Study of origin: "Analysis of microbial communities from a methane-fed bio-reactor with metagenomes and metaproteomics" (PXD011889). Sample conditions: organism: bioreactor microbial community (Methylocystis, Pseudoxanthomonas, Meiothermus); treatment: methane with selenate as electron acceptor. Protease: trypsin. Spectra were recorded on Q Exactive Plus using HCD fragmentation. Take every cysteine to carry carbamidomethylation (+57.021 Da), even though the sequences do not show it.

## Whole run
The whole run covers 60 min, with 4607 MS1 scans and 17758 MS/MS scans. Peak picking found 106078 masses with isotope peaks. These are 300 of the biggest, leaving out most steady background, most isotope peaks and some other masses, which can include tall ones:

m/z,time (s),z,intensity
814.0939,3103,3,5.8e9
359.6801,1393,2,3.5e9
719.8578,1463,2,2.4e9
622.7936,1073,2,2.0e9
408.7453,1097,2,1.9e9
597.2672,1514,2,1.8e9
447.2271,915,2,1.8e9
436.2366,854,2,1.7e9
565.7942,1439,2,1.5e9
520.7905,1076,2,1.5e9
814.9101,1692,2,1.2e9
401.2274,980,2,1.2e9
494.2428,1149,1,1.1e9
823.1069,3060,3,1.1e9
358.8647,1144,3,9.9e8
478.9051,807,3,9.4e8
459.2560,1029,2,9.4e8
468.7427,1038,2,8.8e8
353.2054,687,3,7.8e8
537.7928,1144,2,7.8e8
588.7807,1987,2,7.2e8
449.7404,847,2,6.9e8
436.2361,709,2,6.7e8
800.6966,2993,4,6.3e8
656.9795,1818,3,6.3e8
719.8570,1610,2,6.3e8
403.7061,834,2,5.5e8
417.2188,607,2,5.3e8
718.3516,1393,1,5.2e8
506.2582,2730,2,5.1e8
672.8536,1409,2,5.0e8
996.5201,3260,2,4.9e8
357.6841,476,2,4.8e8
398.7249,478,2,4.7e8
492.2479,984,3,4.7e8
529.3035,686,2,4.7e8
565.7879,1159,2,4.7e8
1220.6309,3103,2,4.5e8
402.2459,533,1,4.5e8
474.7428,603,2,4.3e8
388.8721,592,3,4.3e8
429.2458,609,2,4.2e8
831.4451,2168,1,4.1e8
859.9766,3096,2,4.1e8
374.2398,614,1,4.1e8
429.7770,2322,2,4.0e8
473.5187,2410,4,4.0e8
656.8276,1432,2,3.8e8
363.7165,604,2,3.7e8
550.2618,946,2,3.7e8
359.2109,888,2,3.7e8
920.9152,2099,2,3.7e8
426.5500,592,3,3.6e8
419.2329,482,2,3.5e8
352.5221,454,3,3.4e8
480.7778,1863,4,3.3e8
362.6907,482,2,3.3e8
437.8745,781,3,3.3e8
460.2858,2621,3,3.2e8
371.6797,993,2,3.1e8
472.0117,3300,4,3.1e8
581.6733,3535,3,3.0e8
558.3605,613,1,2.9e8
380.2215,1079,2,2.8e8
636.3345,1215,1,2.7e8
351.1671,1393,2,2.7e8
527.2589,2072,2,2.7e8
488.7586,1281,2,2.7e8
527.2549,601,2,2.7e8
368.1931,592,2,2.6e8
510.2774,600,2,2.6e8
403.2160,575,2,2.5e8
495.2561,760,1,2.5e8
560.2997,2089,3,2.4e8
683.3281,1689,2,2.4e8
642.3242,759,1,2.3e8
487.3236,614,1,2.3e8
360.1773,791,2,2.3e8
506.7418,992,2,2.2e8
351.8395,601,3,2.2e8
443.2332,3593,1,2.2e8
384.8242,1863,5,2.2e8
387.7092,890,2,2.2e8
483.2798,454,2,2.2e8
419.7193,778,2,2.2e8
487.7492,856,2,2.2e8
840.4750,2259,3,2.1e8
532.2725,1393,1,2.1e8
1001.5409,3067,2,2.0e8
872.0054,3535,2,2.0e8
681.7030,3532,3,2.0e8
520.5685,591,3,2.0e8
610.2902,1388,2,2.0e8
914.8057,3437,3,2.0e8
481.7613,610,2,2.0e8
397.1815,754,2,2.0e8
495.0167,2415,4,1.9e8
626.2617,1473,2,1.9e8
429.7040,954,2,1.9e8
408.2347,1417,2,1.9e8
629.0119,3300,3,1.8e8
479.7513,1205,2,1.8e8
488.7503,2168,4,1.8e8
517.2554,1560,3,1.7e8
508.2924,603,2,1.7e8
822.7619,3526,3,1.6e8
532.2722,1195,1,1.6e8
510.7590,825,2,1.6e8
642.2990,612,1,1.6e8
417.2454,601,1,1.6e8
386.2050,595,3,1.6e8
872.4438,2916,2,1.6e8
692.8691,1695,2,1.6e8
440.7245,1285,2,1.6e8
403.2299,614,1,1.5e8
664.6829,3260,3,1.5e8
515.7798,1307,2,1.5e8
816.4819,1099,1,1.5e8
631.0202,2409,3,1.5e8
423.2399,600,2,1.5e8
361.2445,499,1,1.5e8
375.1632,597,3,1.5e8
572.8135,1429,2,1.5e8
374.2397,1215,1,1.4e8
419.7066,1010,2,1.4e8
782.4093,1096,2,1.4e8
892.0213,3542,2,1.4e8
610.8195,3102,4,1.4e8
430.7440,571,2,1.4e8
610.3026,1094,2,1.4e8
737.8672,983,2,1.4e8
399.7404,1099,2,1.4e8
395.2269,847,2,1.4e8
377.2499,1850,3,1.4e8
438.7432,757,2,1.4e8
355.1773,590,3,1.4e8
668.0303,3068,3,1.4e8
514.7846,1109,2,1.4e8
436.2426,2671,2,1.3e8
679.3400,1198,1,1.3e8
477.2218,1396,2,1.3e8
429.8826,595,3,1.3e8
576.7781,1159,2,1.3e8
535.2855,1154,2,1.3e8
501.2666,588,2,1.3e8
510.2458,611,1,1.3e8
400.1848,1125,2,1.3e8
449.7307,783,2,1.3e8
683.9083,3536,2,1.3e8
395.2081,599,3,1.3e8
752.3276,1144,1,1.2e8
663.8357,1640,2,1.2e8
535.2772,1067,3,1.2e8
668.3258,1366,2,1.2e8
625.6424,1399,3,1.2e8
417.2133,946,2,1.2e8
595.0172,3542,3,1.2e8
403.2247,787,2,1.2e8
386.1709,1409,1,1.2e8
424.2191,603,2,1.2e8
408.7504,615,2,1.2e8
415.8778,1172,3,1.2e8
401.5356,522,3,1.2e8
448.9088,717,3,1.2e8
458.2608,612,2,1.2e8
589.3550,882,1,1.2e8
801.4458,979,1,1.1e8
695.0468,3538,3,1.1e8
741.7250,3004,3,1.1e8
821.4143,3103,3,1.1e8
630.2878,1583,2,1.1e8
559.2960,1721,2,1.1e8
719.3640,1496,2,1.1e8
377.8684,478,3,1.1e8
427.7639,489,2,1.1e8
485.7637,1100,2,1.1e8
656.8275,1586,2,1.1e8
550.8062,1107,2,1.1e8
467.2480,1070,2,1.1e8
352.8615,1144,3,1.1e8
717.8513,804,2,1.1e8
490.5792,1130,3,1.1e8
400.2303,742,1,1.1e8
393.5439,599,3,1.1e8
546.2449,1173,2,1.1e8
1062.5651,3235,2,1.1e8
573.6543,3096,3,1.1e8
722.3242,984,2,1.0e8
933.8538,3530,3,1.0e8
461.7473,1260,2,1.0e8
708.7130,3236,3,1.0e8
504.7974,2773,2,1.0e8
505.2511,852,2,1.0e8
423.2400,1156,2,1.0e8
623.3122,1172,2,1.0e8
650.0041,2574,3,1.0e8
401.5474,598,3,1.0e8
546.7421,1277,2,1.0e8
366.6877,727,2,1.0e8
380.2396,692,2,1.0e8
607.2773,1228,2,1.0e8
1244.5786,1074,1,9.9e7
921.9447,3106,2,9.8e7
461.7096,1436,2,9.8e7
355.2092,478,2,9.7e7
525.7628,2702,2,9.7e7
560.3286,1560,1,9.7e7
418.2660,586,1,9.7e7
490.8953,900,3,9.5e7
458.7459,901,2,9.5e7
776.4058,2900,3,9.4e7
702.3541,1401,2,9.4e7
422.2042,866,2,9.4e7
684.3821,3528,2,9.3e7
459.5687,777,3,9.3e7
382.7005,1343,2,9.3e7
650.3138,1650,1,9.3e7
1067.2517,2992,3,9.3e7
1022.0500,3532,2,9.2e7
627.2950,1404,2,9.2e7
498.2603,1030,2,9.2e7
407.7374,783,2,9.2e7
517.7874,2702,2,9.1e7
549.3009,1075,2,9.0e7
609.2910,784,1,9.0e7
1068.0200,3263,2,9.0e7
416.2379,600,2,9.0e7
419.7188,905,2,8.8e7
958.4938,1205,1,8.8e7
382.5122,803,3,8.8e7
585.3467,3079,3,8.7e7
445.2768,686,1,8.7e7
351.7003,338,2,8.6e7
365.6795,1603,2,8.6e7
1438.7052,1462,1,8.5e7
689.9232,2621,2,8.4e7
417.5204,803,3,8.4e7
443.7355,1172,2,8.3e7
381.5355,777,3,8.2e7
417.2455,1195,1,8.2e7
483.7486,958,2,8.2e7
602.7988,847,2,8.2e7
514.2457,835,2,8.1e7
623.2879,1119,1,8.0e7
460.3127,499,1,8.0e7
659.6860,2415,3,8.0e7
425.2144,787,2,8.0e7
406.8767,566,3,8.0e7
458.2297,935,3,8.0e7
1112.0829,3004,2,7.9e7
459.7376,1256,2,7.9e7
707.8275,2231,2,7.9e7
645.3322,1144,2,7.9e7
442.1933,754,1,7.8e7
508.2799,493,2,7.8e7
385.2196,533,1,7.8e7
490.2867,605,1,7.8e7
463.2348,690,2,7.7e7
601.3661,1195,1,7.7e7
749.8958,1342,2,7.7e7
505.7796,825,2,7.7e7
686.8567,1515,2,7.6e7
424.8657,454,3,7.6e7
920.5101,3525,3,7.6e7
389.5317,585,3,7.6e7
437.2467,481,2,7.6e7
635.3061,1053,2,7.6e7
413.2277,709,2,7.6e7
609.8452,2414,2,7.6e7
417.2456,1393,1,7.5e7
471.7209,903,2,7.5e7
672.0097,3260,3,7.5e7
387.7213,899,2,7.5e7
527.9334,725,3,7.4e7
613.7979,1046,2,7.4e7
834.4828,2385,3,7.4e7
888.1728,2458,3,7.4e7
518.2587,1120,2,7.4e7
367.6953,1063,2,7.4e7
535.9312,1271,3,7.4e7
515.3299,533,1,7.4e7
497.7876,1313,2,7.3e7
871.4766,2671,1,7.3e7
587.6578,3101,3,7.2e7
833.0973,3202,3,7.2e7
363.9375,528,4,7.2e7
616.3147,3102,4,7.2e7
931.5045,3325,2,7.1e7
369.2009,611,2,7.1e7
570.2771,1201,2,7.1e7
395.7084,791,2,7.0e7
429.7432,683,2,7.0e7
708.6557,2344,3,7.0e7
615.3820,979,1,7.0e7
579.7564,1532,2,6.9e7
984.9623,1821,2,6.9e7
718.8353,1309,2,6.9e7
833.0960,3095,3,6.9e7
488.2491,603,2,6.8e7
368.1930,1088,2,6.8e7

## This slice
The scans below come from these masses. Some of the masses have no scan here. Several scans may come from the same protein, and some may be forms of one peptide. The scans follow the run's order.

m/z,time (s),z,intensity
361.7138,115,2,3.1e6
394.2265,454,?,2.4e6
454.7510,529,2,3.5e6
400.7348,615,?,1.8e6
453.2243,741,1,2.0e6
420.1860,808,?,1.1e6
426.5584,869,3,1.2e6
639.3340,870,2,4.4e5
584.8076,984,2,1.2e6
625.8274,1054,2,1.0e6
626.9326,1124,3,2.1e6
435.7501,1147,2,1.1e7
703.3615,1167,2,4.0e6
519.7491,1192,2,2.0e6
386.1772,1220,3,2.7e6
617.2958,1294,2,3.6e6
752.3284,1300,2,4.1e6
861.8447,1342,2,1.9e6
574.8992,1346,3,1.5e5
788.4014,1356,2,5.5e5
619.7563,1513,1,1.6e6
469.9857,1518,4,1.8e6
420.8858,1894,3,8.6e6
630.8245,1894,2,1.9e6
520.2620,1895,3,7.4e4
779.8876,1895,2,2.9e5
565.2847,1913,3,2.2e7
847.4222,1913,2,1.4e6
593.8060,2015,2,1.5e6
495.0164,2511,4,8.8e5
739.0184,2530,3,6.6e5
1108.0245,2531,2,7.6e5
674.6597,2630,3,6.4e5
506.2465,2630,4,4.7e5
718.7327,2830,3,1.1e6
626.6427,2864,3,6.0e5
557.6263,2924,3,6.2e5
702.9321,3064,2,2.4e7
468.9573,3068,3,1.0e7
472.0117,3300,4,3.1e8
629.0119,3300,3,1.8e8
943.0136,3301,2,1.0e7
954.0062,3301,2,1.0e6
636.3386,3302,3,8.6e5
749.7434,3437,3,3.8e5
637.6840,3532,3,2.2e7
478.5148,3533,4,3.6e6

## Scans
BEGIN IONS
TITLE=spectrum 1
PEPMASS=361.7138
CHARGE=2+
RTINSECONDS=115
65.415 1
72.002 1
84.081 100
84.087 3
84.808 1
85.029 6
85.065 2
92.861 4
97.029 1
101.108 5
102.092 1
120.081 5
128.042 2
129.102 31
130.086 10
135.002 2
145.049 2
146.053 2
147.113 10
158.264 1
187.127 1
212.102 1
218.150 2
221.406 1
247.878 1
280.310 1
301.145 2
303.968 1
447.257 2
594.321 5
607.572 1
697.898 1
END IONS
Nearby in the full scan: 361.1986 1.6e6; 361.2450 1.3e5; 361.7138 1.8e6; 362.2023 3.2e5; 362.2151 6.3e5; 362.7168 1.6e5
Labelled peaks: K-NH3 immonium = 84.081 | y1-H2O = 129.102 | y1 = 147.113 | y1-NH3 = 130.086 | y6 = 594.321 | a1 = 101.108 | F immonium = 120.081 | y5 = 447.257 | y2 = 218.150
Proposed sequence: KFASAAK
How sure: good
Protein: a variant or close relative of propionyl-CoA carboxylase (F7D13_03330, A0ABX6EE67, Methylocystis rosea)

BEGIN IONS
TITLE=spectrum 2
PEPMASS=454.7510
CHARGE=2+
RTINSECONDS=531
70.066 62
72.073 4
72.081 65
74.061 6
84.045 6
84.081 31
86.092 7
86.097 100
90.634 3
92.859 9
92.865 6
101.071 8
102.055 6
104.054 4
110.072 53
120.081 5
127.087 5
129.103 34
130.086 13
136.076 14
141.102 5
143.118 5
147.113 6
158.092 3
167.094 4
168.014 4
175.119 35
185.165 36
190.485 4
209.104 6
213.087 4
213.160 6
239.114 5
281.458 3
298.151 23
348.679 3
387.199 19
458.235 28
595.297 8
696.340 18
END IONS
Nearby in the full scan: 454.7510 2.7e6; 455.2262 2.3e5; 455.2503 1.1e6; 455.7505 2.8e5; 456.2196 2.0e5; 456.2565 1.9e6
Labelled peaks: L/I immonium = 86.097 | V immonium = 72.081 | P immonium = 70.066 | H immonium = 110.072 | a2 = 185.165 | y1 = 175.119 | y4 = 458.235 | y5^2 = 298.151 | y3 = 387.199 | y6 = 696.340 | y5 = 595.297 | int(HA) = 209.104 | T immonium = 74.061 | b2 = 213.160 | int(TH) = 239.114 | int(PD) = 213.087 | y1-NH3 = 158.092
Proposed sequence: LVTHAPDR
How sure: fair
Protein: propionyl-CoA carboxylase (F7D13_03330, A0ABX6EE67, Methylocystis rosea), if the peptide is right

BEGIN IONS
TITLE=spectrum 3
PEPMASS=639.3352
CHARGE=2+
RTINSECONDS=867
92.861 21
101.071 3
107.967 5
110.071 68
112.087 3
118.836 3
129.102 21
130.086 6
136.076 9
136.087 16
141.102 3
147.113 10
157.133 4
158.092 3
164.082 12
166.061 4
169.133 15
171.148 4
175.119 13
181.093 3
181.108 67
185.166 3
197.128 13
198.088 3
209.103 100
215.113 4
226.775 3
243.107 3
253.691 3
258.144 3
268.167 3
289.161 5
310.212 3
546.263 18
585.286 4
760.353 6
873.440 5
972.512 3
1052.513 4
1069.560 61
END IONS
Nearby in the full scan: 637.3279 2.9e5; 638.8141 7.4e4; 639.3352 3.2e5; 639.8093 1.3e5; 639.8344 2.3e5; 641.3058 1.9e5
Labelled peaks: b2 = 209.103 | H immonium = 110.071 | a2 = 181.108 | y10 = 1069.560 | y5 = 546.263 | int(PV-CO) = 169.133 | int(PV) = 197.128 | y1 = 175.119 | y7 = 760.353 | y3 = 289.161 | y8 = 873.440 | y2-NH3 = 215.113 | y1-NH3 = 158.092 | y9 = 972.512 | Q immonium = 101.071 | int(PVL) = 310.212 | R-NH3 immonium = 112.087 | int(APV) = 268.167
Proposed sequence: HAPVLVDQEGGR
How sure: firm
Protein: beta-N-acetylhexosaminidase (nagZ, A0ABX6EFN6, Methylocystis rosea)

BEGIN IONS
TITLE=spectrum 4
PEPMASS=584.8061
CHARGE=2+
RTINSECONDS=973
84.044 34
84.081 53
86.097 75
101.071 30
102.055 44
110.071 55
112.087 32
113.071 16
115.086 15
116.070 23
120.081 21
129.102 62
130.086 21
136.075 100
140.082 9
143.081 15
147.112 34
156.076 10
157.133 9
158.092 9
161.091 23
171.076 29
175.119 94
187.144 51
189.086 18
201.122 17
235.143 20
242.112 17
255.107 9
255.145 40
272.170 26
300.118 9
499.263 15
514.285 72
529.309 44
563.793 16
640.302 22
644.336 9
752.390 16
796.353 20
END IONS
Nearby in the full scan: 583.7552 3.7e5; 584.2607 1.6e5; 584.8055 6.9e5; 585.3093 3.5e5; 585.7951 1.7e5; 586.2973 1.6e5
Labelled peaks: nothing assigned
Proposed sequence: no peptide assigned

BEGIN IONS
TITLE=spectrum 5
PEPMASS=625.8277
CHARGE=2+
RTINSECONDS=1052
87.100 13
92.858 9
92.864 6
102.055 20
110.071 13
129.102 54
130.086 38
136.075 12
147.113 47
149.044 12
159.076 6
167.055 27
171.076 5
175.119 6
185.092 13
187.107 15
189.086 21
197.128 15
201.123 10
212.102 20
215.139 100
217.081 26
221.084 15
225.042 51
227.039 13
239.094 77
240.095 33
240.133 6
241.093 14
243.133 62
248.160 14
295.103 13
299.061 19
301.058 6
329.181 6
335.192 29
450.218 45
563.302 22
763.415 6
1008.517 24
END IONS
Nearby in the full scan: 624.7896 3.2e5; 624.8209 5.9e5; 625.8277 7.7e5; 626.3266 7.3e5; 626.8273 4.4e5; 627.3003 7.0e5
Labelled peaks: a2 = 215.139 | b2 = 243.133 | y1-H2O = 129.102 | y1 = 147.113 | y4 = 450.218 | y1-NH3 = 130.086 | y3 = 335.192 | int(ES) = 217.081 | y10 = 1008.517 | y5 = 563.302 | int(ST) = 189.086 | E immonium = 102.055 | y2 = 248.160 | int(TV) = 201.123 | y7 = 763.415 | int(GT) = 159.076 | int(ST-H2O) = 171.076
Proposed sequence: IESGTTVLN(+0.98)STK
How sure: firm
Protein: a variant or close relative of Elongation factor G (fusA, A0A3G8M7C7, Methylocystis rosea)

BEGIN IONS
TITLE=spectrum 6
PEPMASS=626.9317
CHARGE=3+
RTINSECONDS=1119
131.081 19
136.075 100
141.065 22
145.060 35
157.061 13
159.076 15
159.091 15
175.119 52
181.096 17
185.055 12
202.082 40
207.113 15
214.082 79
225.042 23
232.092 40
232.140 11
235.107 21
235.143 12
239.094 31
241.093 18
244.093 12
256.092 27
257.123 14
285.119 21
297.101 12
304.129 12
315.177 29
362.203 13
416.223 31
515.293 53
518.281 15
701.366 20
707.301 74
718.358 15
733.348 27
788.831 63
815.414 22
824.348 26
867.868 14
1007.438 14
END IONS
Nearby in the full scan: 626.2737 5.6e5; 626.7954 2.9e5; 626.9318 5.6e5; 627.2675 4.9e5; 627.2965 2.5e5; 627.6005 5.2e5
Labelled peaks: Y immonium = 136.075 | b3-H2O = 214.082 | y11^2 = 707.301 | y12^2 = 788.831 | y1 = 175.119 | b3 = 232.092 | b2 = 145.060 | y13^2 = 824.348 | int(SA-H2O) = 141.065 | b4-H2O = 285.119 | int(AY) = 235.107 | int(SA-CO) = 131.081 | int(AY-CO) = 207.113 | y4-NH3 = 518.281 | int(SA) = 159.076 | y6-NH3 = 718.358 | y8-NH3 = 1007.438 | y14^2 = 867.868
Proposed sequence: SGSAYCTQCEAEGFRR
How sure: good
Protein: Aminopeptidase N (pepN, A0A9W6LSY8, Methylocystis echinoides)

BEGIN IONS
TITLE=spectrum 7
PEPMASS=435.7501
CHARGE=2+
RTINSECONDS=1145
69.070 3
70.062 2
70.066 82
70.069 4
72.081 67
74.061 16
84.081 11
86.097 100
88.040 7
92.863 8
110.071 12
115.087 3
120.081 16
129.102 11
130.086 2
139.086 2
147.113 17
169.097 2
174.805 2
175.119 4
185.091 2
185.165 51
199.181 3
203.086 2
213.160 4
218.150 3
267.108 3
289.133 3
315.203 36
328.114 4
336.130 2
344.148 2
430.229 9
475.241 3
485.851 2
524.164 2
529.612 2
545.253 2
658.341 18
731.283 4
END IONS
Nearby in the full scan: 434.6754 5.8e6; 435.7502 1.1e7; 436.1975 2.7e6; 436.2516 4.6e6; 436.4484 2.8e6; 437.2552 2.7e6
Labelled peaks: L/I immonium = 86.097 | P immonium = 70.066 | V immonium = 72.081 | a2 = 185.165 | y3 = 315.203 | y6 = 658.341 | y1 = 147.113 | y1-H2O = 129.102 | K-NH3 immonium = 84.081 | y4 = 430.229 | D immonium = 88.040 | int(DDP) = 328.114 | b2 = 213.160 | y2 = 218.150 | int(LDD) = 344.148 | int(PA) = 169.097 | y1-NH3 = 130.086 | y5 = 545.253
Proposed sequence: VILDDPAK
How sure: firm
Protein: Protein HflK (LMG27198_26020, A0A9W6GVF1, Methylocystis echinoides)

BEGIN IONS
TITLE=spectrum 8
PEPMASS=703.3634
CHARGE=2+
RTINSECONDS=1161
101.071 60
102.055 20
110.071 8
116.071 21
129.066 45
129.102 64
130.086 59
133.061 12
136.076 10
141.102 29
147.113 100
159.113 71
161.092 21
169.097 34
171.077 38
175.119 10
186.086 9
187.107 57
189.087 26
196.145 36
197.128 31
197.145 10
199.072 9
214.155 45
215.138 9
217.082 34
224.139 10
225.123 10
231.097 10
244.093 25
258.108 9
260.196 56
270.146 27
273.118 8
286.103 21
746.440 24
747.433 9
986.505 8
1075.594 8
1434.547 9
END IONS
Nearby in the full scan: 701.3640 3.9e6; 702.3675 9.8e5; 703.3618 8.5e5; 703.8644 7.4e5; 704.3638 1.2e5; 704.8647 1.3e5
Labelled peaks: y1 = 147.113 | a2 = 159.113 | y1-H2O = 129.102 | Q immonium = 101.071 | y1-NH3 = 130.086 | b2 = 187.107 | y2 = 260.196 | b2-H2O = 169.097 | b3-H2O = 270.146 | y7 = 746.440 | E immonium = 102.055 | y9-NH3 = 986.505 | int(SGQ) = 273.118
Proposed sequence: VSTDQESGQTILK
How sure: good
Protein: Elongation factor G (fusA, A0A3G8M7C7, Methylocystis rosea)

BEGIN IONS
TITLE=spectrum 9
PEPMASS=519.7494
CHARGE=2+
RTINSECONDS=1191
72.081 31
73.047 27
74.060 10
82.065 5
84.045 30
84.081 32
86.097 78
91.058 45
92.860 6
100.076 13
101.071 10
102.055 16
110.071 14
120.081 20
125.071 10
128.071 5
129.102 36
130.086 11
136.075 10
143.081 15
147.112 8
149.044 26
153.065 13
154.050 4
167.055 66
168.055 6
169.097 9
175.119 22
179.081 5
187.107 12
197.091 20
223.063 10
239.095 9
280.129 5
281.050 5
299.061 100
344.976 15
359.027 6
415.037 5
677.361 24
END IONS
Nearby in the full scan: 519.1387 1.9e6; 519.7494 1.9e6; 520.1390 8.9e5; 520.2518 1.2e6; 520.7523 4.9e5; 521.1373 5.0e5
Labelled peaks: nothing assigned
Proposed sequence: no confident match

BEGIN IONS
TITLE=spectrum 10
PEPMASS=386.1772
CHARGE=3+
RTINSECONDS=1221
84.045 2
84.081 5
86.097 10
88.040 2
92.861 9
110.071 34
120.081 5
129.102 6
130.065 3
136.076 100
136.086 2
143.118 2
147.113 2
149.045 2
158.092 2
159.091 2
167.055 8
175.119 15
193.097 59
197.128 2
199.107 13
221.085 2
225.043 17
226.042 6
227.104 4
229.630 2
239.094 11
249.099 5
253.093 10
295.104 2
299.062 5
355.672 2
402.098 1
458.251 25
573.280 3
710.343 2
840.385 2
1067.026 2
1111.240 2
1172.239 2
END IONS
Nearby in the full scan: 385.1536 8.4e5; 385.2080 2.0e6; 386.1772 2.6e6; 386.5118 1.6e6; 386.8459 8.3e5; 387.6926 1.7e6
Labelled peaks: Y immonium = 136.076 | a2 = 193.097 | H immonium = 110.071 | y3 = 458.251 | y1 = 175.119 | int(PE-CO) = 199.107 | int(HD) = 253.093 | int(PE) = 227.104 | y4 = 573.280 | y5 = 710.343 | W immonium = 159.091 | E-H2O immonium = 84.045 | y5^2 = 355.672 | D immonium = 88.040 | y3^2 = 229.630 | y1-NH3 = 158.092
Proposed sequence: GYPEHDPWR
How sure: good
Protein: Tungsten-containing formylmethanofuran dehydrogenase subunit B (LMG27198_18080, A0A9W6GTM7, Methylocystis echinoides)

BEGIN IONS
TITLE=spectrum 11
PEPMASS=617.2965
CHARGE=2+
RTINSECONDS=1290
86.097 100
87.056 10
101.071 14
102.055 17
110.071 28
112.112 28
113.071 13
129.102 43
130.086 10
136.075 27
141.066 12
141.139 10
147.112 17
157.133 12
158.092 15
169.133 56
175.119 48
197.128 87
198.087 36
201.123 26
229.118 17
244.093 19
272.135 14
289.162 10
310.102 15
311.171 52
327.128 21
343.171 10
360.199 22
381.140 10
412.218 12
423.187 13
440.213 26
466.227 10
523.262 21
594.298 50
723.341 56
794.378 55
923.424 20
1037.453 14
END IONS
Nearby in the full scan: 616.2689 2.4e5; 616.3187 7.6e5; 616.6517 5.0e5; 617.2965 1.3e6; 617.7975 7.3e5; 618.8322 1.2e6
Labelled peaks: L/I immonium = 86.097 | b2 = 197.128 | y6 = 723.341 | a2 = 169.133 | y7 = 794.378 | b3 = 311.171 | y5 = 594.298 | y1 = 175.119 | a1 = 112.112 | Y immonium = 136.075 | b4 = 440.213 | y3 = 360.199 | y4 = 523.262 | y8 = 923.424 | int(NE) = 244.093 | E immonium = 102.055 | y1-NH3 = 158.092 | y2-NH3 = 272.135 | b4-NH3 = 423.187 | a4 = 412.218 | N immonium = 87.056 | y2 = 289.162 | y3-NH3 = 343.171
Proposed sequence: (+26.02)-LGNEAEAYANR
How sure: good
Protein: Protein HflK (LMG27198_26020, A0A9W6GVF1, Methylocystis echinoides)

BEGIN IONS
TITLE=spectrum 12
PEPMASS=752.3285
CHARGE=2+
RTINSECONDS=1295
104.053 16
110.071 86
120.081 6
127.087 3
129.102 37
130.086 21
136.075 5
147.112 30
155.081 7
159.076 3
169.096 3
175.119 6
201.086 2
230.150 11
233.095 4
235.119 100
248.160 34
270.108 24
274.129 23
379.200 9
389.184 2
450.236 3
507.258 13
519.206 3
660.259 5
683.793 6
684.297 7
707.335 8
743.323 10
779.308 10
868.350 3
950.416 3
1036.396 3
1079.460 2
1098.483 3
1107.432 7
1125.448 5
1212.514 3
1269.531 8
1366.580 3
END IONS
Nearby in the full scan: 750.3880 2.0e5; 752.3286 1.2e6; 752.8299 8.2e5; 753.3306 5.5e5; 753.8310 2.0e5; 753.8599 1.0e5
Labelled peaks: b2 = 235.119 | H immonium = 110.071 | y1-H2O = 129.102 | y2 = 248.160 | y1 = 147.112 | int(PGD) = 270.108 | b3-H2O = 274.129 | y1-NH3 = 130.086 | M immonium = 104.053 | y5 = 507.258 | y2-H2O = 230.150 | prec-H2O^2 = 743.323 | b8-H2O = 779.308 | y3 = 379.200 | y13 = 1269.531 | y7 = 707.335 | b12-H2O = 1107.432 | int(PG) = 155.081 | y14^2 iso1 = 684.297 | y14^2 = 683.793 | F immonium = 120.081 | b12 = 1125.448 | int(MT) = 233.095 | b11-NH3^2 = 519.206 | b9 = 868.350 | y12 = 1212.514 | y4 = 450.236 | y10 = 950.416 | y14 = 1366.580 | int(PG-CO) = 127.087 | b11-H2O = 1036.396 | int(AQ(+0.98)) = 201.086 | y11-H2O = 1079.460
Proposed sequence: HPGDFGADAQ(+0.98)GAMTK
How sure: firm
Protein: Myoglobin (MB, P68082, Equus caballus), a common contaminant

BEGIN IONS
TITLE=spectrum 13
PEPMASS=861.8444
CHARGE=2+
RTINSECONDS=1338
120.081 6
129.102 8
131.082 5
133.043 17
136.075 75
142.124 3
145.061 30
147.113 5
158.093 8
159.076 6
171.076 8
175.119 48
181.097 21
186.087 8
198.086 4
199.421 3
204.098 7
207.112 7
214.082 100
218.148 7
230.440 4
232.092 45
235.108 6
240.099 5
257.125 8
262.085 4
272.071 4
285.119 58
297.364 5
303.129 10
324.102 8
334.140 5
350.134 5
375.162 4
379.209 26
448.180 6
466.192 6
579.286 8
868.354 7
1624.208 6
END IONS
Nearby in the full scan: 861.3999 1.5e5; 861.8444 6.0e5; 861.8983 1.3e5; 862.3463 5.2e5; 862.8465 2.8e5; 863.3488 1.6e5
Relative to scan 6, the neutral mass is about 156.10 Da lighter. The peaks in common include scan 6's b2, b3 and y1.
Labelled peaks: b3-H2O = 214.082 | Y immonium = 136.075 | b4-H2O = 285.119 | y1 = 175.119 | b3 = 232.092 | b2 = 145.061 | y3 = 379.209 | C(cam) immonium = 133.043 | b4 = 303.129 | int(YC) = 324.102 | y5 = 579.286 | y1-NH3 = 158.093 | y7 = 868.354 | int(AY-CO) = 207.112 | a3 = 204.098 | b5-H2O = 448.180 | int(SA) = 159.076 | b5 = 466.192 | int(AY) = 235.108 | F immonium = 120.081 | int(EGF) = 334.140 | int(SA-CO) = 131.082 | int(CT) = 262.085
Proposed sequence: SGSAYCTQCEAEGFR
How sure: firm
Protein: Aminopeptidase N (pepN, A0A9W6LSY8, Methylocystis echinoides)

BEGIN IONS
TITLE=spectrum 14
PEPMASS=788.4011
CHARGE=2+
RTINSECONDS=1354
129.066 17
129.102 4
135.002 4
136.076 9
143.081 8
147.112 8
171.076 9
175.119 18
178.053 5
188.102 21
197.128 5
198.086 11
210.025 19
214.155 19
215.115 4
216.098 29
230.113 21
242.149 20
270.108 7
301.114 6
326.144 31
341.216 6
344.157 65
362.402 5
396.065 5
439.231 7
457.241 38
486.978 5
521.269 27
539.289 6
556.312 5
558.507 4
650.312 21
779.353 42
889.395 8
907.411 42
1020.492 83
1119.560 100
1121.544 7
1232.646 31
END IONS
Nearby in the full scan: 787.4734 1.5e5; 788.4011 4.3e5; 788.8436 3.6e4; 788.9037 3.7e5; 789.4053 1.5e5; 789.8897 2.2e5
Labelled peaks: y10 = 1119.560 | y9 = 1020.492 | b3 = 344.157 | y8 = 907.411 | y7 = 779.353 | b4 = 457.241 | b3-H2O = 326.144 | y11 = 1232.646 | b2 = 216.098 | y5 = 521.269 | a2 = 188.102 | y6 = 650.312 | int(TQ) = 230.113 | int(QI) = 242.149 | int(QI-CO) = 214.155 | y1 = 175.119 | b2-H2O = 198.086 | y8-H2O = 889.395 | b4-H2O = 439.231 | int(QIV) = 341.216 | b5 = 556.312
Proposed sequence: NTQIVLQEESGTTR
How sure: firm
Protein: Methylmalonyl-CoA mutase (EHO51_10705, A0A3G8M797, Methylocystis rosea)

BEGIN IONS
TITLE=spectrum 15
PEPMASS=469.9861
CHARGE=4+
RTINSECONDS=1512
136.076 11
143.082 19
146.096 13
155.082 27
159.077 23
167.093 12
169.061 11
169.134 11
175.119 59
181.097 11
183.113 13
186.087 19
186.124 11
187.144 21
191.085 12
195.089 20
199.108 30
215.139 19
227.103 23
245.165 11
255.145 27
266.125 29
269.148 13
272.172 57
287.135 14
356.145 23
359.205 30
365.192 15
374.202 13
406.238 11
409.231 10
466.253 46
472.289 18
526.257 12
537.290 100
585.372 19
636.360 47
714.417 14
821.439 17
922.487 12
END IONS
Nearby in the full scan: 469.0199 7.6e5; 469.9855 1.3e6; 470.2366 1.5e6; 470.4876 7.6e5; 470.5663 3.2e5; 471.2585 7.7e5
Labelled peaks: y5 = 537.290 | y1 = 175.119 | y2 = 272.172 | y6 = 636.360 | y4 = 466.253 | int(GHA) = 266.125 | y2-NH3 = 255.145 | b2 = 155.082 | int(AS) = 159.077 | int(GH) = 195.089 | int(GQ) = 186.087 | y8 = 821.439 | int(VGHA) = 365.192 | int(TGQ) = 287.135 | y5^2 = 269.148 | y7-NH3^2 = 374.202 | y9 = 922.487 | int(GH-CO) = 167.093 | y3 = 409.231
Proposed sequence: GPVGHAFASMTGQVAGHPR
How sure: firm
Protein: Formaldehyde-activating enzyme domain-containing protein (LMG27198_12720, A0A9W6GSY5, Methylocystis echinoides)

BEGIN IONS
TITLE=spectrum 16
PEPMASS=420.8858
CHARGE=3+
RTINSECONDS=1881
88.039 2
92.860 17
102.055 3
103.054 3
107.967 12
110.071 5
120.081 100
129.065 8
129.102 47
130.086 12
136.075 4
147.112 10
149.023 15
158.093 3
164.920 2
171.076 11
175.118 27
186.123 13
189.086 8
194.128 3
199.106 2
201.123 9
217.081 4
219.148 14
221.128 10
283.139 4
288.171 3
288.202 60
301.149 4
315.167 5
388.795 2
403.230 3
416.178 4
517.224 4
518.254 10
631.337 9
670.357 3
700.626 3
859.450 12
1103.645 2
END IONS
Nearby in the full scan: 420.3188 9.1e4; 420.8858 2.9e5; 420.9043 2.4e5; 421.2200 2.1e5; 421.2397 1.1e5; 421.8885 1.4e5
Labelled peaks: y2 = 288.202 | y1 = 175.118 | b2 = 186.123 | y4 = 518.254 | y5 = 631.337 | b3-H2O = 283.139 | b5 = 517.224 | b3 = 301.149 | y1-NH3 = 158.093 | E immonium = 102.055 | y3 = 403.230 | D immonium = 88.039
Proposed sequence: KGDESLIDDIR
How sure: firm
Protein: Phosphoenolpyruvate carboxylase (ppc, A0ABX6EIP3, Methylocystis rosea)

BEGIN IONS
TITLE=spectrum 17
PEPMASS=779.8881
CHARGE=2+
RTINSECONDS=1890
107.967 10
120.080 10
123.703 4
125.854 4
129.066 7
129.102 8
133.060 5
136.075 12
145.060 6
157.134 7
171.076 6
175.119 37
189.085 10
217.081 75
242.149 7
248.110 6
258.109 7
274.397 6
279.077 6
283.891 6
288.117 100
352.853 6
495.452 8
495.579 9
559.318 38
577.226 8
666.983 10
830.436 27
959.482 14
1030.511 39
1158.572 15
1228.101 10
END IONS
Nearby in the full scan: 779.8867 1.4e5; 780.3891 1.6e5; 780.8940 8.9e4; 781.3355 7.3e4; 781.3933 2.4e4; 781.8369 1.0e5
Labelled peaks: b3 = 288.117 | b2 = 217.081 | y10 = 1030.511 | y5 = 559.318 | y1 = 175.119 | y8 = 830.436 | y11 = 1158.572 | y9 = 959.482 | a2 = 189.085 | int(IQ) = 242.149 | int(AEG) = 258.109
Proposed sequence: TDAIQAEGVDAAIER
How sure: firm
Protein: 2-methylisocitrate lyase (prpB, A0A4V2HDN6, Pseudoxanthomonas winnipegensis)

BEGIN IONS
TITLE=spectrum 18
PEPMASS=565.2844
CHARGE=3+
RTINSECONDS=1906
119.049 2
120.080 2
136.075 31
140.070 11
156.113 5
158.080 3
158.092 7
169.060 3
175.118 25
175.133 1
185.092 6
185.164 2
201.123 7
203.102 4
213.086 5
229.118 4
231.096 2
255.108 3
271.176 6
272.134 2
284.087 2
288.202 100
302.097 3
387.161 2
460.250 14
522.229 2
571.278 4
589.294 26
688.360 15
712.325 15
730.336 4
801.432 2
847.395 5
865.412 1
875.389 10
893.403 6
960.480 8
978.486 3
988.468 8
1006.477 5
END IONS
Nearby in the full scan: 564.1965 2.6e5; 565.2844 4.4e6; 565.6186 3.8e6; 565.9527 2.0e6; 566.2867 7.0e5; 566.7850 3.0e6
Labelled peaks: y2 = 288.202 | Y immonium = 136.075 | y5 = 589.294 | y1 = 175.118 | b6-H2O = 712.325 | y6 = 688.360 | y4 = 460.250 | b7-H2O = 875.389 | b8-H2O = 988.468 | int(ID-CO) = 201.123 | y1-NH3 = 158.092 | b7 = 893.403 | y2-NH3 = 271.176 | b2-H2O = 213.086 | b8 = 1006.477 | a2 = 203.102 | b6 = 730.336 | y5-H2O = 571.278 | int(ID) = 229.118 | a8 = 978.486 | int(EGD) = 302.097 | int(EGD-H2O) = 284.087 | int(DRD) = 387.161 | int(DR) = 272.134 | y7 = 801.432 | b2 = 231.096
Proposed sequence: ETIDRDYLVEGDLR
How sure: firm
Protein: Small ribosomal subunit protein uS13 (rpsM, A0A9W6LTE9, Methylocystis echinoides)

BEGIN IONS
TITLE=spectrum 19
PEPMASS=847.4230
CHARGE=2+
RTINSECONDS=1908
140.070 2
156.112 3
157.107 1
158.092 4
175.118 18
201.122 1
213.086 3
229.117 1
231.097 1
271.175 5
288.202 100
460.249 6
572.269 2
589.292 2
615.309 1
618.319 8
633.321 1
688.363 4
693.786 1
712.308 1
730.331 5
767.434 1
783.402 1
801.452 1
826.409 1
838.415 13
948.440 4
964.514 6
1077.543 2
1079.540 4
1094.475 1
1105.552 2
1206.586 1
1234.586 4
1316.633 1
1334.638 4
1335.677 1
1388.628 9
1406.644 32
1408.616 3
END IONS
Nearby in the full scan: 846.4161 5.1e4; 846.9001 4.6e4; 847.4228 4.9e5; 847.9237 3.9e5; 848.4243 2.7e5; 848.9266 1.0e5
Same neutral mass as scan 18, in a different charge state and at about the same time. Recurring here: scan 18's b2, b6, y1, y2, y4, y5 and y6.
Labelled peaks: y2 = 288.202 | b12 = 1406.644 | y1 = 175.118 | prec-H2O^2 = 838.415 | b12-H2O = 1388.628 | y10^2 = 618.319 | y8 = 964.514 | y4 = 460.249 | y2-NH3 = 271.175 | b6 = 730.331 | b10 = 1234.586 | y9 = 1079.540 | y1-NH3 = 158.092 | y6 = 688.363 | b2-H2O = 213.086 | y5-NH3 = 572.269 | b9 = 1105.552 | y5 = 589.292 | y7 = 801.452 | int(ID) = 229.117 | b5 = 615.309 | b2 = 231.097 | int(ID-CO) = 201.122 | y1-H2O = 157.107
Proposed sequence: ETIDRDYLVEGDLR
How sure: firm
Protein: Small ribosomal subunit protein uS13 (rpsM, A0A9W6LTE9, Methylocystis echinoides)

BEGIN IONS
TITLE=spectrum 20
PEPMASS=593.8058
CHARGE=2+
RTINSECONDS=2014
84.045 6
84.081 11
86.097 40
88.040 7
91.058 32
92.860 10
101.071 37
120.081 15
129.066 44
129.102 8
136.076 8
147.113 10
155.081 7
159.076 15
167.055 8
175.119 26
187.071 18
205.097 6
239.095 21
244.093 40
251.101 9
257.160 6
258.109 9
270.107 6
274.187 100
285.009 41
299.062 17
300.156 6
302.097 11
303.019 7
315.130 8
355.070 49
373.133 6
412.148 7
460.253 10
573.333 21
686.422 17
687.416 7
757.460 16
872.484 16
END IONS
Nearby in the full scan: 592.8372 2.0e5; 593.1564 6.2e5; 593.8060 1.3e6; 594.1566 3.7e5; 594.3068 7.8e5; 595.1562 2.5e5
Labelled peaks: nothing assigned
Proposed sequence: unidentified

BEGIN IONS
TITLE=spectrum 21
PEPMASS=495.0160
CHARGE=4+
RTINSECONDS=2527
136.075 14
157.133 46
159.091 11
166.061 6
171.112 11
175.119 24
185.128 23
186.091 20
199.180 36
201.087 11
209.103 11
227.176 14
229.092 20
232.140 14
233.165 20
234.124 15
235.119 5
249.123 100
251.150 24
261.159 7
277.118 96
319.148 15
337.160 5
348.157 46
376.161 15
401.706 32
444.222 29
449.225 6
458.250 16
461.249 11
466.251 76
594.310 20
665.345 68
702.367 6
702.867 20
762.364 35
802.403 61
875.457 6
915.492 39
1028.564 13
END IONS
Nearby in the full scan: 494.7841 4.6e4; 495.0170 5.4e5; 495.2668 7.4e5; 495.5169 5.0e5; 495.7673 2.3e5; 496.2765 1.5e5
Labelled peaks: nothing assigned
Proposed sequence: no confident match

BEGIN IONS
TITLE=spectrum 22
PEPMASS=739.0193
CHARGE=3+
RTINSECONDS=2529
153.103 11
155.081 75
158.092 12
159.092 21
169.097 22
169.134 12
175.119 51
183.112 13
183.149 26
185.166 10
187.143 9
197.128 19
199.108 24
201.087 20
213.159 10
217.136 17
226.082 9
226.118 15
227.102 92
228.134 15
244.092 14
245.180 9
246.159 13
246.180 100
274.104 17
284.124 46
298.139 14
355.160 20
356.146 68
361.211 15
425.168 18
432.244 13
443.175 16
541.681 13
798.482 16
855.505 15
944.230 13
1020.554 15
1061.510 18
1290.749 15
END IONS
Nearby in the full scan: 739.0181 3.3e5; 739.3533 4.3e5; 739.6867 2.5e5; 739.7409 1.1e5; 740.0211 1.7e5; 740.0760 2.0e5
Labelled peaks: y2 = 246.180 | b2 = 155.081 | int(PEE) = 356.146 | b3 = 284.124 | b4 = 355.160 | y10 = 1061.510 | int(TGD) = 274.104 | int(PEES) = 443.175 | y3 = 361.211 | int(PEA) = 298.139 | y4 = 432.244
Proposed sequence: GPEAPEESLMLTGDENIADVK
How sure: good
Protein: a variant or close relative of Protein HflK (LMG27198_26020, A0A9W6GVF1, Methylocystis echinoides)

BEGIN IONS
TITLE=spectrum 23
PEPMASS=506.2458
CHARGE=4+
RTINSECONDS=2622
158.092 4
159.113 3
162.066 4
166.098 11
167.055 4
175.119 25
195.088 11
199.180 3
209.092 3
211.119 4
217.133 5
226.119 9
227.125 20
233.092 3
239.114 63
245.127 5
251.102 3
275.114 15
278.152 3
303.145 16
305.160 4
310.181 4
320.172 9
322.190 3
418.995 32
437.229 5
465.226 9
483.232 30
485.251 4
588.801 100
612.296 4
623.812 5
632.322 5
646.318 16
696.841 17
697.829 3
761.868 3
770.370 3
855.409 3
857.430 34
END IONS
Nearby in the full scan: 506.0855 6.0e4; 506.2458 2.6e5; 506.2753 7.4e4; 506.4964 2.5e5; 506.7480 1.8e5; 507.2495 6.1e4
Labelled peaks: y8^2 = 588.801 | b2 = 239.114 | y6 = 857.430 | b4 = 483.232 | y1 = 175.119 | y10^2 = 696.841 | y9^2 = 646.318 | int(PQ) = 226.119 | b4-H2O = 465.226 | int(YR) = 320.172 | int(PF-CO) = 217.133 | int(PF) = 245.127 | y4 = 632.322 | b5-H2O = 612.296 | a2 = 211.119 | y2-NH3 = 305.160 | y3 = 485.251 | y1-NH3 = 158.092 | y2 = 322.190 | y11^2 = 770.370 | y11-NH3^2 = 761.868
Proposed sequence: HTPFFTN(+0.98)YRPQFYFR
How sure: firm
Protein: Elongation factor Tu (tuf_1, A0A9W6GUG1, Methylocystis echinoides)

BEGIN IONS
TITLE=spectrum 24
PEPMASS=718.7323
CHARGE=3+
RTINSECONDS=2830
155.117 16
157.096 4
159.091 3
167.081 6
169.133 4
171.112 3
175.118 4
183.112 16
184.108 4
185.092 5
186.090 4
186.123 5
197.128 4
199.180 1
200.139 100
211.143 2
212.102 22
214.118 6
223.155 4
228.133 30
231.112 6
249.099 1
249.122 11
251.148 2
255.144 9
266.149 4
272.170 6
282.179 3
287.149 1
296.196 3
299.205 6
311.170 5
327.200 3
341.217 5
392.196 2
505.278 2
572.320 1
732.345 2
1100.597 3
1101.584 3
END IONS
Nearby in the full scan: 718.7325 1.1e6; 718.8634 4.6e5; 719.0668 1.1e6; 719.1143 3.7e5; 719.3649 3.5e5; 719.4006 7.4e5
Labelled peaks: a2 = 200.139 | b2 = 228.133 | y2-NH3 = 255.144 | int(NV) = 214.118 | y2 = 272.170 | int(NVP) = 311.170 | b3 = 341.217 | y3^2 = 186.123 | int(VP) = 197.128 | y1 = 175.118 | int(VP-CO) = 169.133 | int(GV) = 157.096 | int(LGGV) = 327.200 | int(LG) = 171.112 | y6 = 732.345 | int(PI) = 211.143
Proposed sequence: NILGGVIFREPIICSNVPR
How sure: good
Protein: Isocitrate dehydrogenase [NADP] (icd, A0A9W6LRU9, Methylocystis echinoides)

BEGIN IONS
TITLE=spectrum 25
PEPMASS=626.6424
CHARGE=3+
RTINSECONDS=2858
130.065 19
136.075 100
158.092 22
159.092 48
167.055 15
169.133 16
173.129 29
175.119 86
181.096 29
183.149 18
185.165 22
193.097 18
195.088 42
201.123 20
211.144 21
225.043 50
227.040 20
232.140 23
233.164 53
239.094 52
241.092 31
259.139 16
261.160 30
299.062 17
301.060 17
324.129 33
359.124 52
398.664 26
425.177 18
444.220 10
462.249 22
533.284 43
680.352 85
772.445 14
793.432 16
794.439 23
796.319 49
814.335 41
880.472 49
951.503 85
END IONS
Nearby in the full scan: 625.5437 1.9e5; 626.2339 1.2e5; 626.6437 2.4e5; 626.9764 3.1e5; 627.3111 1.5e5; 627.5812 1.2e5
Labelled peaks: y1 = 175.119 | y5 = 680.352 | y8 = 951.503 | int(IF-CO) = 233.164 | b8-H2O = 796.319 | y7 = 880.472 | W immonium = 159.092 | y4 = 533.284 | b2 = 195.088 | b8 = 814.335 | b3 = 324.129 | int(IF) = 261.160 | int(SI-CO) = 173.129 | b8-H2O^2 = 398.664 | y3 = 462.249 | y1-NH3 = 158.092 | int(SI) = 201.123 | b4 = 425.177 | y6 = 793.432 | y2-NH3 = 259.139
Proposed sequence: GHETSTNSIASIFAWTR
How sure: firm
Protein: Isocitrate dehydrogenase [NADP] (icd, A0A9W6LRU9, Methylocystis echinoides)

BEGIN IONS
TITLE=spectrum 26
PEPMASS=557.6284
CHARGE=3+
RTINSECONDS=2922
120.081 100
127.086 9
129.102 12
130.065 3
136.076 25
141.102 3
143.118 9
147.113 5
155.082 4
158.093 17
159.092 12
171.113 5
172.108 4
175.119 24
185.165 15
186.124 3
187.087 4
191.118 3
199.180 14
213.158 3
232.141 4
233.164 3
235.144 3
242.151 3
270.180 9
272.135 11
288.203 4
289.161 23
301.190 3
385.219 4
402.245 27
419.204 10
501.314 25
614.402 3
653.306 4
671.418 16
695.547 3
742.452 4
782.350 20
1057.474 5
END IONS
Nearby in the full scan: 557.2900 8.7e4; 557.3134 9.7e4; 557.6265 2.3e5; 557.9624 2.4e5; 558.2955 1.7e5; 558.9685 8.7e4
Labelled peaks: F immonium = 120.081 | y4 = 402.245 | y5 = 501.314 | Y immonium = 136.076 | y1 = 175.119 | y3 = 289.161 | b6 = 782.350 | y1-NH3 = 158.093 | y7 = 671.418 | int(IV-CO) = 185.165 | y3-NH3 = 272.135 | b3 = 419.204 | int(GIV) = 270.180 | int(GI-CO) = 143.118 | int(GI) = 171.113 | b9 = 1057.474 | b5 = 653.306 | y2 = 232.141 | y8 = 742.452 | y4-NH3 = 385.219 | y6 = 614.402 | int(AGI) = 242.151 | int(IV) = 213.158
Proposed sequence: RFDYAEFAGIVIGGR
How sure: firm
Protein: C-type cytochrome, methanol metabolism-related (F7D13_10895, A0ABX6EP56, Methylocystis rosea)

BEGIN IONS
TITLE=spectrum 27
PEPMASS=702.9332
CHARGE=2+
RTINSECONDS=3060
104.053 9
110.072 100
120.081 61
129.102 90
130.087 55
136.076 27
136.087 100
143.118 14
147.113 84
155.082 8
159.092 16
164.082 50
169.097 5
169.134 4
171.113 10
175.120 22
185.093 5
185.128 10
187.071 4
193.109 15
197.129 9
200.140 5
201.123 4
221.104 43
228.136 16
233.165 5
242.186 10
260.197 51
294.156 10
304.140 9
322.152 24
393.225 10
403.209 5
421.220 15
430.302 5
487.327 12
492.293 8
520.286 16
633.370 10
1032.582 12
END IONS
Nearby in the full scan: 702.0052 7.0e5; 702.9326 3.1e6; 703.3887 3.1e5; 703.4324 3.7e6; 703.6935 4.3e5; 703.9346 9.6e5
Labelled peaks: H immonium = 110.072 | a1 = 136.087 | y1-H2O = 129.102 | y1 = 147.113 | y1-NH3 = 130.087 | y2 = 260.197 | b1 = 164.082 | b2 = 221.104 | b3 = 322.152 | int(LGG) = 228.136 | b5 = 520.286 | b4 = 421.220 | a2 = 193.109 | int(LG-CO) = 143.118 | y5 = 487.327 | b11 = 1032.582 | a3 = 294.156 | int(LG) = 171.113 | b6 = 633.370 | a4 = 393.225 | int(AL) = 185.128 | y2-H2O = 242.186 | b3-H2O = 304.140 | a5 = 492.293 | b4-H2O = 403.209 | y4 = 430.302 | int(TV) = 201.123
Proposed sequence: (+26.02)-HGTVVLTALGGILK
How sure: fair
Protein: Myoglobin (MB, P68082, Equus caballus), a common contaminant, if the peptide is right

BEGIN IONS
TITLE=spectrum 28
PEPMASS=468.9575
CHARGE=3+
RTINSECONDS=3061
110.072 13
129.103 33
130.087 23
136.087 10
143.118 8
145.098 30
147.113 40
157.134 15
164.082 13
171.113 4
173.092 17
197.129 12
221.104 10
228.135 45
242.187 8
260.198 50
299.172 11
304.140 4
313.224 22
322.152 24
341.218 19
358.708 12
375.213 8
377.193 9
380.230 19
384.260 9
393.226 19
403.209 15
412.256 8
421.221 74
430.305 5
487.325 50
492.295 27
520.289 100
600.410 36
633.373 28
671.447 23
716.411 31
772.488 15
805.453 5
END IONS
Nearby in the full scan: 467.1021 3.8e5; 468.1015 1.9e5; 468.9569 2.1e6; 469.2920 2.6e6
Labelled peaks: b5 = 520.289 | b4 = 421.221 | y5 = 487.325 | y2 = 260.198 | int(LGG) = 228.135 | y1 = 147.113 | y6 = 600.410 | y1-H2O = 129.103 | b7-H2O = 716.411 | int(TA-CO) = 145.098 | b6 = 633.373 | a5 = 492.295 | b3 = 322.152 | y1-NH3 = 130.087 | y7 = 671.447 | a4 = 393.226 | int(LGGI) = 341.218 | int(TA) = 173.092 | y8 = 772.488 | b4-H2O = 403.209 | H immonium = 110.072 | b1 = 164.082 | b7-H2O^2 = 358.708 | int(ALGG) = 299.172 | b2 = 221.104 | a1 = 136.087 | y2-H2O = 242.187 | int(LG-CO) = 143.118 | y4 = 430.305 | b8 = 805.453 | int(LG) = 171.113 | b3-H2O = 304.140
Proposed sequence: (+26.02)-HGTVVLTALGGILK
How sure: good
Protein: Myoglobin (MB, P68082, Equus caballus), a common contaminant

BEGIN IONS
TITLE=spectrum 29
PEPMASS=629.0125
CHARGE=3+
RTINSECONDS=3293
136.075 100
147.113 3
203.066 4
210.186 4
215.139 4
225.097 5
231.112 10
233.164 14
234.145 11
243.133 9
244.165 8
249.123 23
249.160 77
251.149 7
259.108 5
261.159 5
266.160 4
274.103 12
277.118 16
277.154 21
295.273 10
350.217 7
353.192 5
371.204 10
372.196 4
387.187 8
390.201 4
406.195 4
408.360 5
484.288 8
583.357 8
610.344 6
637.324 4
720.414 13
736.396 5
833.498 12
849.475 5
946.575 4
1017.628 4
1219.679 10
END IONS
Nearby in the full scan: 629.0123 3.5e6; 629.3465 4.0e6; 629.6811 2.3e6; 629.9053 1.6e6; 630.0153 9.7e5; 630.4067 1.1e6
Labelled peaks: Y immonium = 136.075 | a2 = 249.160 | int(EF-CO) = 249.123 | b2 = 277.154 | int(EF) = 277.118 | int(FI-CO) = 233.164 | y6 = 720.414 | int(SDA) = 274.103 | y7 = 833.498 | y2 = 234.145 | y3 = 371.204 | y11 = 1219.679 | int(LE) = 243.133 | y4 = 484.288 | int(ISDA) = 387.187 | y5 = 583.357 | int(IH) = 251.149 | int(IHV) = 350.217 | y11^2 = 610.344 | int(EF-H2O) = 259.108 | y3-H2O = 353.192 | int(FI) = 261.159 | int(HS) = 225.097 | b3 = 406.195 | int(LE-CO) = 215.139 | y9 = 1017.628 | int(SD) = 203.066 | y8 = 946.575 | int(LEF) = 390.201 | y1 = 147.113
Proposed sequence: YLEFISDAIIHVLHSK
How sure: firm
Protein: Myoglobin (MB, P68082, Equus caballus), a common contaminant

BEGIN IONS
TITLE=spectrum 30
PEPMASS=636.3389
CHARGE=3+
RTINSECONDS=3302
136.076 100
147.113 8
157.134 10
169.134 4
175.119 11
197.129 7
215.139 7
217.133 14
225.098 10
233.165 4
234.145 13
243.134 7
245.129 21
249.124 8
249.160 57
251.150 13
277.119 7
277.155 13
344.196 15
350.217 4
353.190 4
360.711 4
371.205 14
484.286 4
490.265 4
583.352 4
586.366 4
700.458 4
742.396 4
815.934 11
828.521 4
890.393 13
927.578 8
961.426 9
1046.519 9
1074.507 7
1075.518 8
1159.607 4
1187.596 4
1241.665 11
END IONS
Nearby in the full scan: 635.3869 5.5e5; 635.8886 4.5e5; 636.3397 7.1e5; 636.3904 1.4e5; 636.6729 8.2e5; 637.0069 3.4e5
Compared with scan 29, the neutral mass is about 21.98 Da heavier. Shared peaks include scan 29's b2, y1, y2, y3, y4 and y5. Shifted by that mass: scan 29's y11 to 1241.665.
Labelled peaks: Y immonium = 136.076 | a2 = 249.160 | y3 = 371.205 | int(IH) = 251.150 | y2 = 234.145 | b2 = 277.155 | b7 = 890.393 | y11 = 1241.665 | y14^2 = 815.934 | int(HS) = 225.098 | b8 = 961.426 | a9 = 1046.519 | int(EF-CO) = 249.124 | y1 = 147.113 | b9 iso1 = 1075.518 | int(LE) = 243.134 | int(LE-CO) = 215.139 | b9 = 1074.507 | int(EF) = 277.119 | y6^2 = 360.711 | int(IHV) = 350.217 | a10 = 1159.607 | y4 = 484.286 | y3-H2O = 353.190 | b10 = 1187.596 | y5 = 583.352 | y13-H2O^2 = 742.396
Proposed sequence: YLEFISDAIIHVLHSK, carrying a sodium ion in place of a proton (+21.982 Da) at an undetermined site
How sure: good
Protein: Myoglobin (MB, P68082, Equus caballus), a common contaminant

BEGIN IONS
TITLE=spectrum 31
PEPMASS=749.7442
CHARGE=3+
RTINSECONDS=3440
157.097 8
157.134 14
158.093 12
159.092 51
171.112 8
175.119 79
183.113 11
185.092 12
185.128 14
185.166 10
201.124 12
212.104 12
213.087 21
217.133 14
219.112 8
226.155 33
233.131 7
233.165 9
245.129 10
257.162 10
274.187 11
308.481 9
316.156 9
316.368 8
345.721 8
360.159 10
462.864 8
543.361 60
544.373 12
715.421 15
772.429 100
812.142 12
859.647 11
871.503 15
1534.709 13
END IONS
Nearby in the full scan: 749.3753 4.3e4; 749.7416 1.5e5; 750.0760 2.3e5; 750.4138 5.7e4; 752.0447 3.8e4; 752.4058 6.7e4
Labelled peaks: y8 = 772.429 | y1 = 175.119 | y5 = 543.361 | int(PK) = 226.155 | b2 = 213.087 | y7 = 715.421 | y9 = 871.503 | int(PF-CO) = 217.133 | int(AL) = 185.128 | int(AL-CO) = 157.134 | a2 = 185.092 | y1-NH3 = 158.093 | y2 = 274.187 | y2-NH3 = 257.162 | b3 = 360.159 | int(PF) = 245.129 | int(VG) = 157.097 | int(FA) = 219.112 | int(LG) = 171.112
Proposed sequence: DPFPKPSYLFALVGGDLGVVR
How sure: good
Protein: Aminopeptidase N (pepN, A0A9W6LSY8, Methylocystis echinoides)

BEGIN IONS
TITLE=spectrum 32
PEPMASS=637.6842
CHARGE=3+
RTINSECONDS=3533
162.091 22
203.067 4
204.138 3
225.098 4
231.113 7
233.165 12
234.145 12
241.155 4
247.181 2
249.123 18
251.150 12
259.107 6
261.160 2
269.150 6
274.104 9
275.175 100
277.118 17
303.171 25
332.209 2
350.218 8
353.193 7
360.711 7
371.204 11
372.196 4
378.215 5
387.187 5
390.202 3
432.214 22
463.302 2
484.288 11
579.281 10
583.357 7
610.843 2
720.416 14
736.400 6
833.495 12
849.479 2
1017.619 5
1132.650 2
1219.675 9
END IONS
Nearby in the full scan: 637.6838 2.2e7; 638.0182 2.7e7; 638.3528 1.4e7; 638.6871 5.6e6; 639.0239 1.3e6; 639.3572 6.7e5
Compared with scan 29, the neutral mass is about 26.02 Da heavier. Shared peaks include that scan's y2, y3, y4, y5, y6, y7, y9 and y11. Moved by the same mass: that scan's b2 to 303.171, b3 to 432.214.
Labelled peaks: a2 = 275.175 | b2 = 303.171 | a1 = 162.091 | b3 = 432.214 | int(EF-CO) = 249.123 | int(EF) = 277.118 | y6 = 720.416 | int(FI-CO) = 233.165 | y2 = 234.145 | int(IH) = 251.150 | y7 = 833.495 | y4 = 484.288 | y3 = 371.204 | b4 = 579.281 | int(SDA) = 274.104 | y11 = 1219.675 | int(IHV) = 350.218 | y6^2 = 360.711 | y5 = 583.357 | y3-H2O = 353.193 | int(EF-H2O) = 259.107 | int(ISDA) = 387.187 | y9 = 1017.619 | int(HS) = 225.098 | int(SD) = 203.067 | int(LEF) = 390.202 | int(FI) = 261.160 | y10 = 1132.650 | int(IIHV) = 463.302
Proposed sequence: (+26.02)-YLEFISDAIIHVLHSK
How sure: good
Protein: Myoglobin (MB, P68082, Equus caballus), a common contaminant

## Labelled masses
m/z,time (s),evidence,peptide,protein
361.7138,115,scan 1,KFASAAK,a variant or close relative of propionyl-CoA carboxylase (A0ABX6EE67)
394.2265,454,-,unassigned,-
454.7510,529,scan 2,LVTHAPDR (uncertain),"propionyl-CoA carboxylase (A0ABX6EE67), if the peptide is right"
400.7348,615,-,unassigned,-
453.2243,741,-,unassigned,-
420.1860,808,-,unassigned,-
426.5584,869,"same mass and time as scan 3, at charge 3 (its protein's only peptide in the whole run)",HAPVLVDQEGGR,nagZ (rests on one peptide)
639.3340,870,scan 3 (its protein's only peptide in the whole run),HAPVLVDQEGGR,nagZ (rests on one peptide)
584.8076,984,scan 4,unassigned,-
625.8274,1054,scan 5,IESGTTVLN(+0.98)STK,a variant or close relative of fusA
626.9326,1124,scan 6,SGSAYCTQCEAEGFRR,pepN
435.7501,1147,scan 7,VILDDPAK,Protein HflK (A0A9W6GVF1)
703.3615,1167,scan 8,VSTDQESGQTILK,fusA
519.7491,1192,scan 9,unassigned,-
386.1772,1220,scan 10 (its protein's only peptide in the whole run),GYPEHDPWR,Tungsten-containing formylmethanofuran dehydrogenase subunit B (A0A9W6GTM7) (rests on one peptide)
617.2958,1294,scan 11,(+26.02)-LGNEAEAYANR,Protein HflK (A0A9W6GVF1)
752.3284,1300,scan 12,HPGDFGADAQ(+0.98)GAMTK,"MB of Equus caballus, a contaminant"
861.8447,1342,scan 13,SGSAYCTQCEAEGFR,pepN
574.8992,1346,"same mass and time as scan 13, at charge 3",SGSAYCTQCEAEGFR,pepN
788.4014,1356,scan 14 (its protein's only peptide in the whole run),NTQIVLQEESGTTR,Methylmalonyl-CoA mutase (A0A3G8M797) (rests on one peptide)
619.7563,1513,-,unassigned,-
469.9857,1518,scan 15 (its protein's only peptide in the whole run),GPVGHAFASMTGQVAGHPR,Formaldehyde-activating enzyme domain-containing protein (A0A9W6GSY5) (rests on one peptide)
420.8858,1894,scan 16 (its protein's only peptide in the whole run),KGDESLIDDIR,ppc (rests on one peptide)
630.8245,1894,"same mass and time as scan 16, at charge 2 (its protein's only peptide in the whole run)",KGDESLIDDIR,ppc (rests on one peptide)
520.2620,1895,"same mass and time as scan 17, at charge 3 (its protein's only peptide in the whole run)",TDAIQAEGVDAAIER,prpB (rests on one peptide)
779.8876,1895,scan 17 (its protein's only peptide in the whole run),TDAIQAEGVDAAIER,prpB (rests on one peptide)
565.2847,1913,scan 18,ETIDRDYLVEGDLR,rpsM
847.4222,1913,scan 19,ETIDRDYLVEGDLR,rpsM
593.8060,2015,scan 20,unassigned,-
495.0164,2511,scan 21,unassigned,-
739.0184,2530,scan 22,GPEAPEESLMLTGDENIADVK,a variant or close relative of Protein HflK (A0A9W6GVF1)
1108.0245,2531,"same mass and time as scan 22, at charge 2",GPEAPEESLMLTGDENIADVK,a variant or close relative of Protein HflK (A0A9W6GVF1)
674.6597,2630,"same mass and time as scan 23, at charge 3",HTPFFTN(+0.98)YRPQFYFR,Elongation factor Tu (A0A9W6GUG1)
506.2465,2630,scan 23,HTPFFTN(+0.98)YRPQFYFR,Elongation factor Tu (A0A9W6GUG1)
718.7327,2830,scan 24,NILGGVIFREPIICSNVPR,icd
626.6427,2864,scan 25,GHETSTNSIASIFAWTR,icd
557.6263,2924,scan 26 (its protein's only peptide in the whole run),RFDYAEFAGIVIGGR,"C-type cytochrome, methanol metabolism-related (A0ABX6EP56) (rests on one peptide)"
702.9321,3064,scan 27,(+26.02)-HGTVVLTALGGILK (uncertain),"MB of Equus caballus, a contaminant, if the peptide is right"
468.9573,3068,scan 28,(+26.02)-HGTVVLTALGGILK,"MB of Equus caballus, a contaminant"
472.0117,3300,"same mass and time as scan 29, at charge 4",YLEFISDAIIHVLHSK,"MB of Equus caballus, a contaminant"
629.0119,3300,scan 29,YLEFISDAIIHVLHSK,"MB of Equus caballus, a contaminant"
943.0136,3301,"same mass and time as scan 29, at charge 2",YLEFISDAIIHVLHSK,"MB of Equus caballus, a contaminant"
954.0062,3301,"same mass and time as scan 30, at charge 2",YLEFISDAIIHVLHSK + a sodium ion in place of a proton (+21.982 Da) (site open),"MB of Equus caballus, a contaminant"
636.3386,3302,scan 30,"YLEFISDAIIHVLHSK and a sodium ion in place of a proton (+21.982 Da), position not fixed by the fragments","MB of Equus caballus, a contaminant"
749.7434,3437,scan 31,DPFPKPSYLFALVGGDLGVVR,pepN
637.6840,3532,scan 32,(+26.02)-YLEFISDAIIHVLHSK,"MB of Equus caballus, a contaminant"
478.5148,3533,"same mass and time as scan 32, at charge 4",(+26.02)-YLEFISDAIIHVLHSK,"MB of Equus caballus, a contaminant"

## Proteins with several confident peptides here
- Scans 5 and 8: 2 peptides of Elongation factor G (fusA, A0A3G8M7C7, Methylocystis rosea) or of its close relatives.
- Scans 6, 13 and 31: 3 peptides of Aminopeptidase N (pepN, A0A9W6LSY8, Methylocystis echinoides). These scans cover residues 118-133 and 185-205 of its 883 residues.
- Scans 7, 11 and 22: 3 peptides of Protein HflK (LMG27198_26020, A0A9W6GVF1, Methylocystis echinoides) or of its close relatives.
- Scans 12, 28, 29, 30 and 32: 3 peptides of Myoglobin (MB, P68082, Equus caballus), a common contaminant. These scans cover residues 65-78 and 104-134 of its 154 residues. Scan 27 may belong here too.
- Scans 24 and 25: 2 peptides of Isocitrate dehydrogenase [NADP] (icd, A0A9W6LRU9, Methylocystis echinoides). These scans cover residues 101-119 and 320-336 of its 403 residues.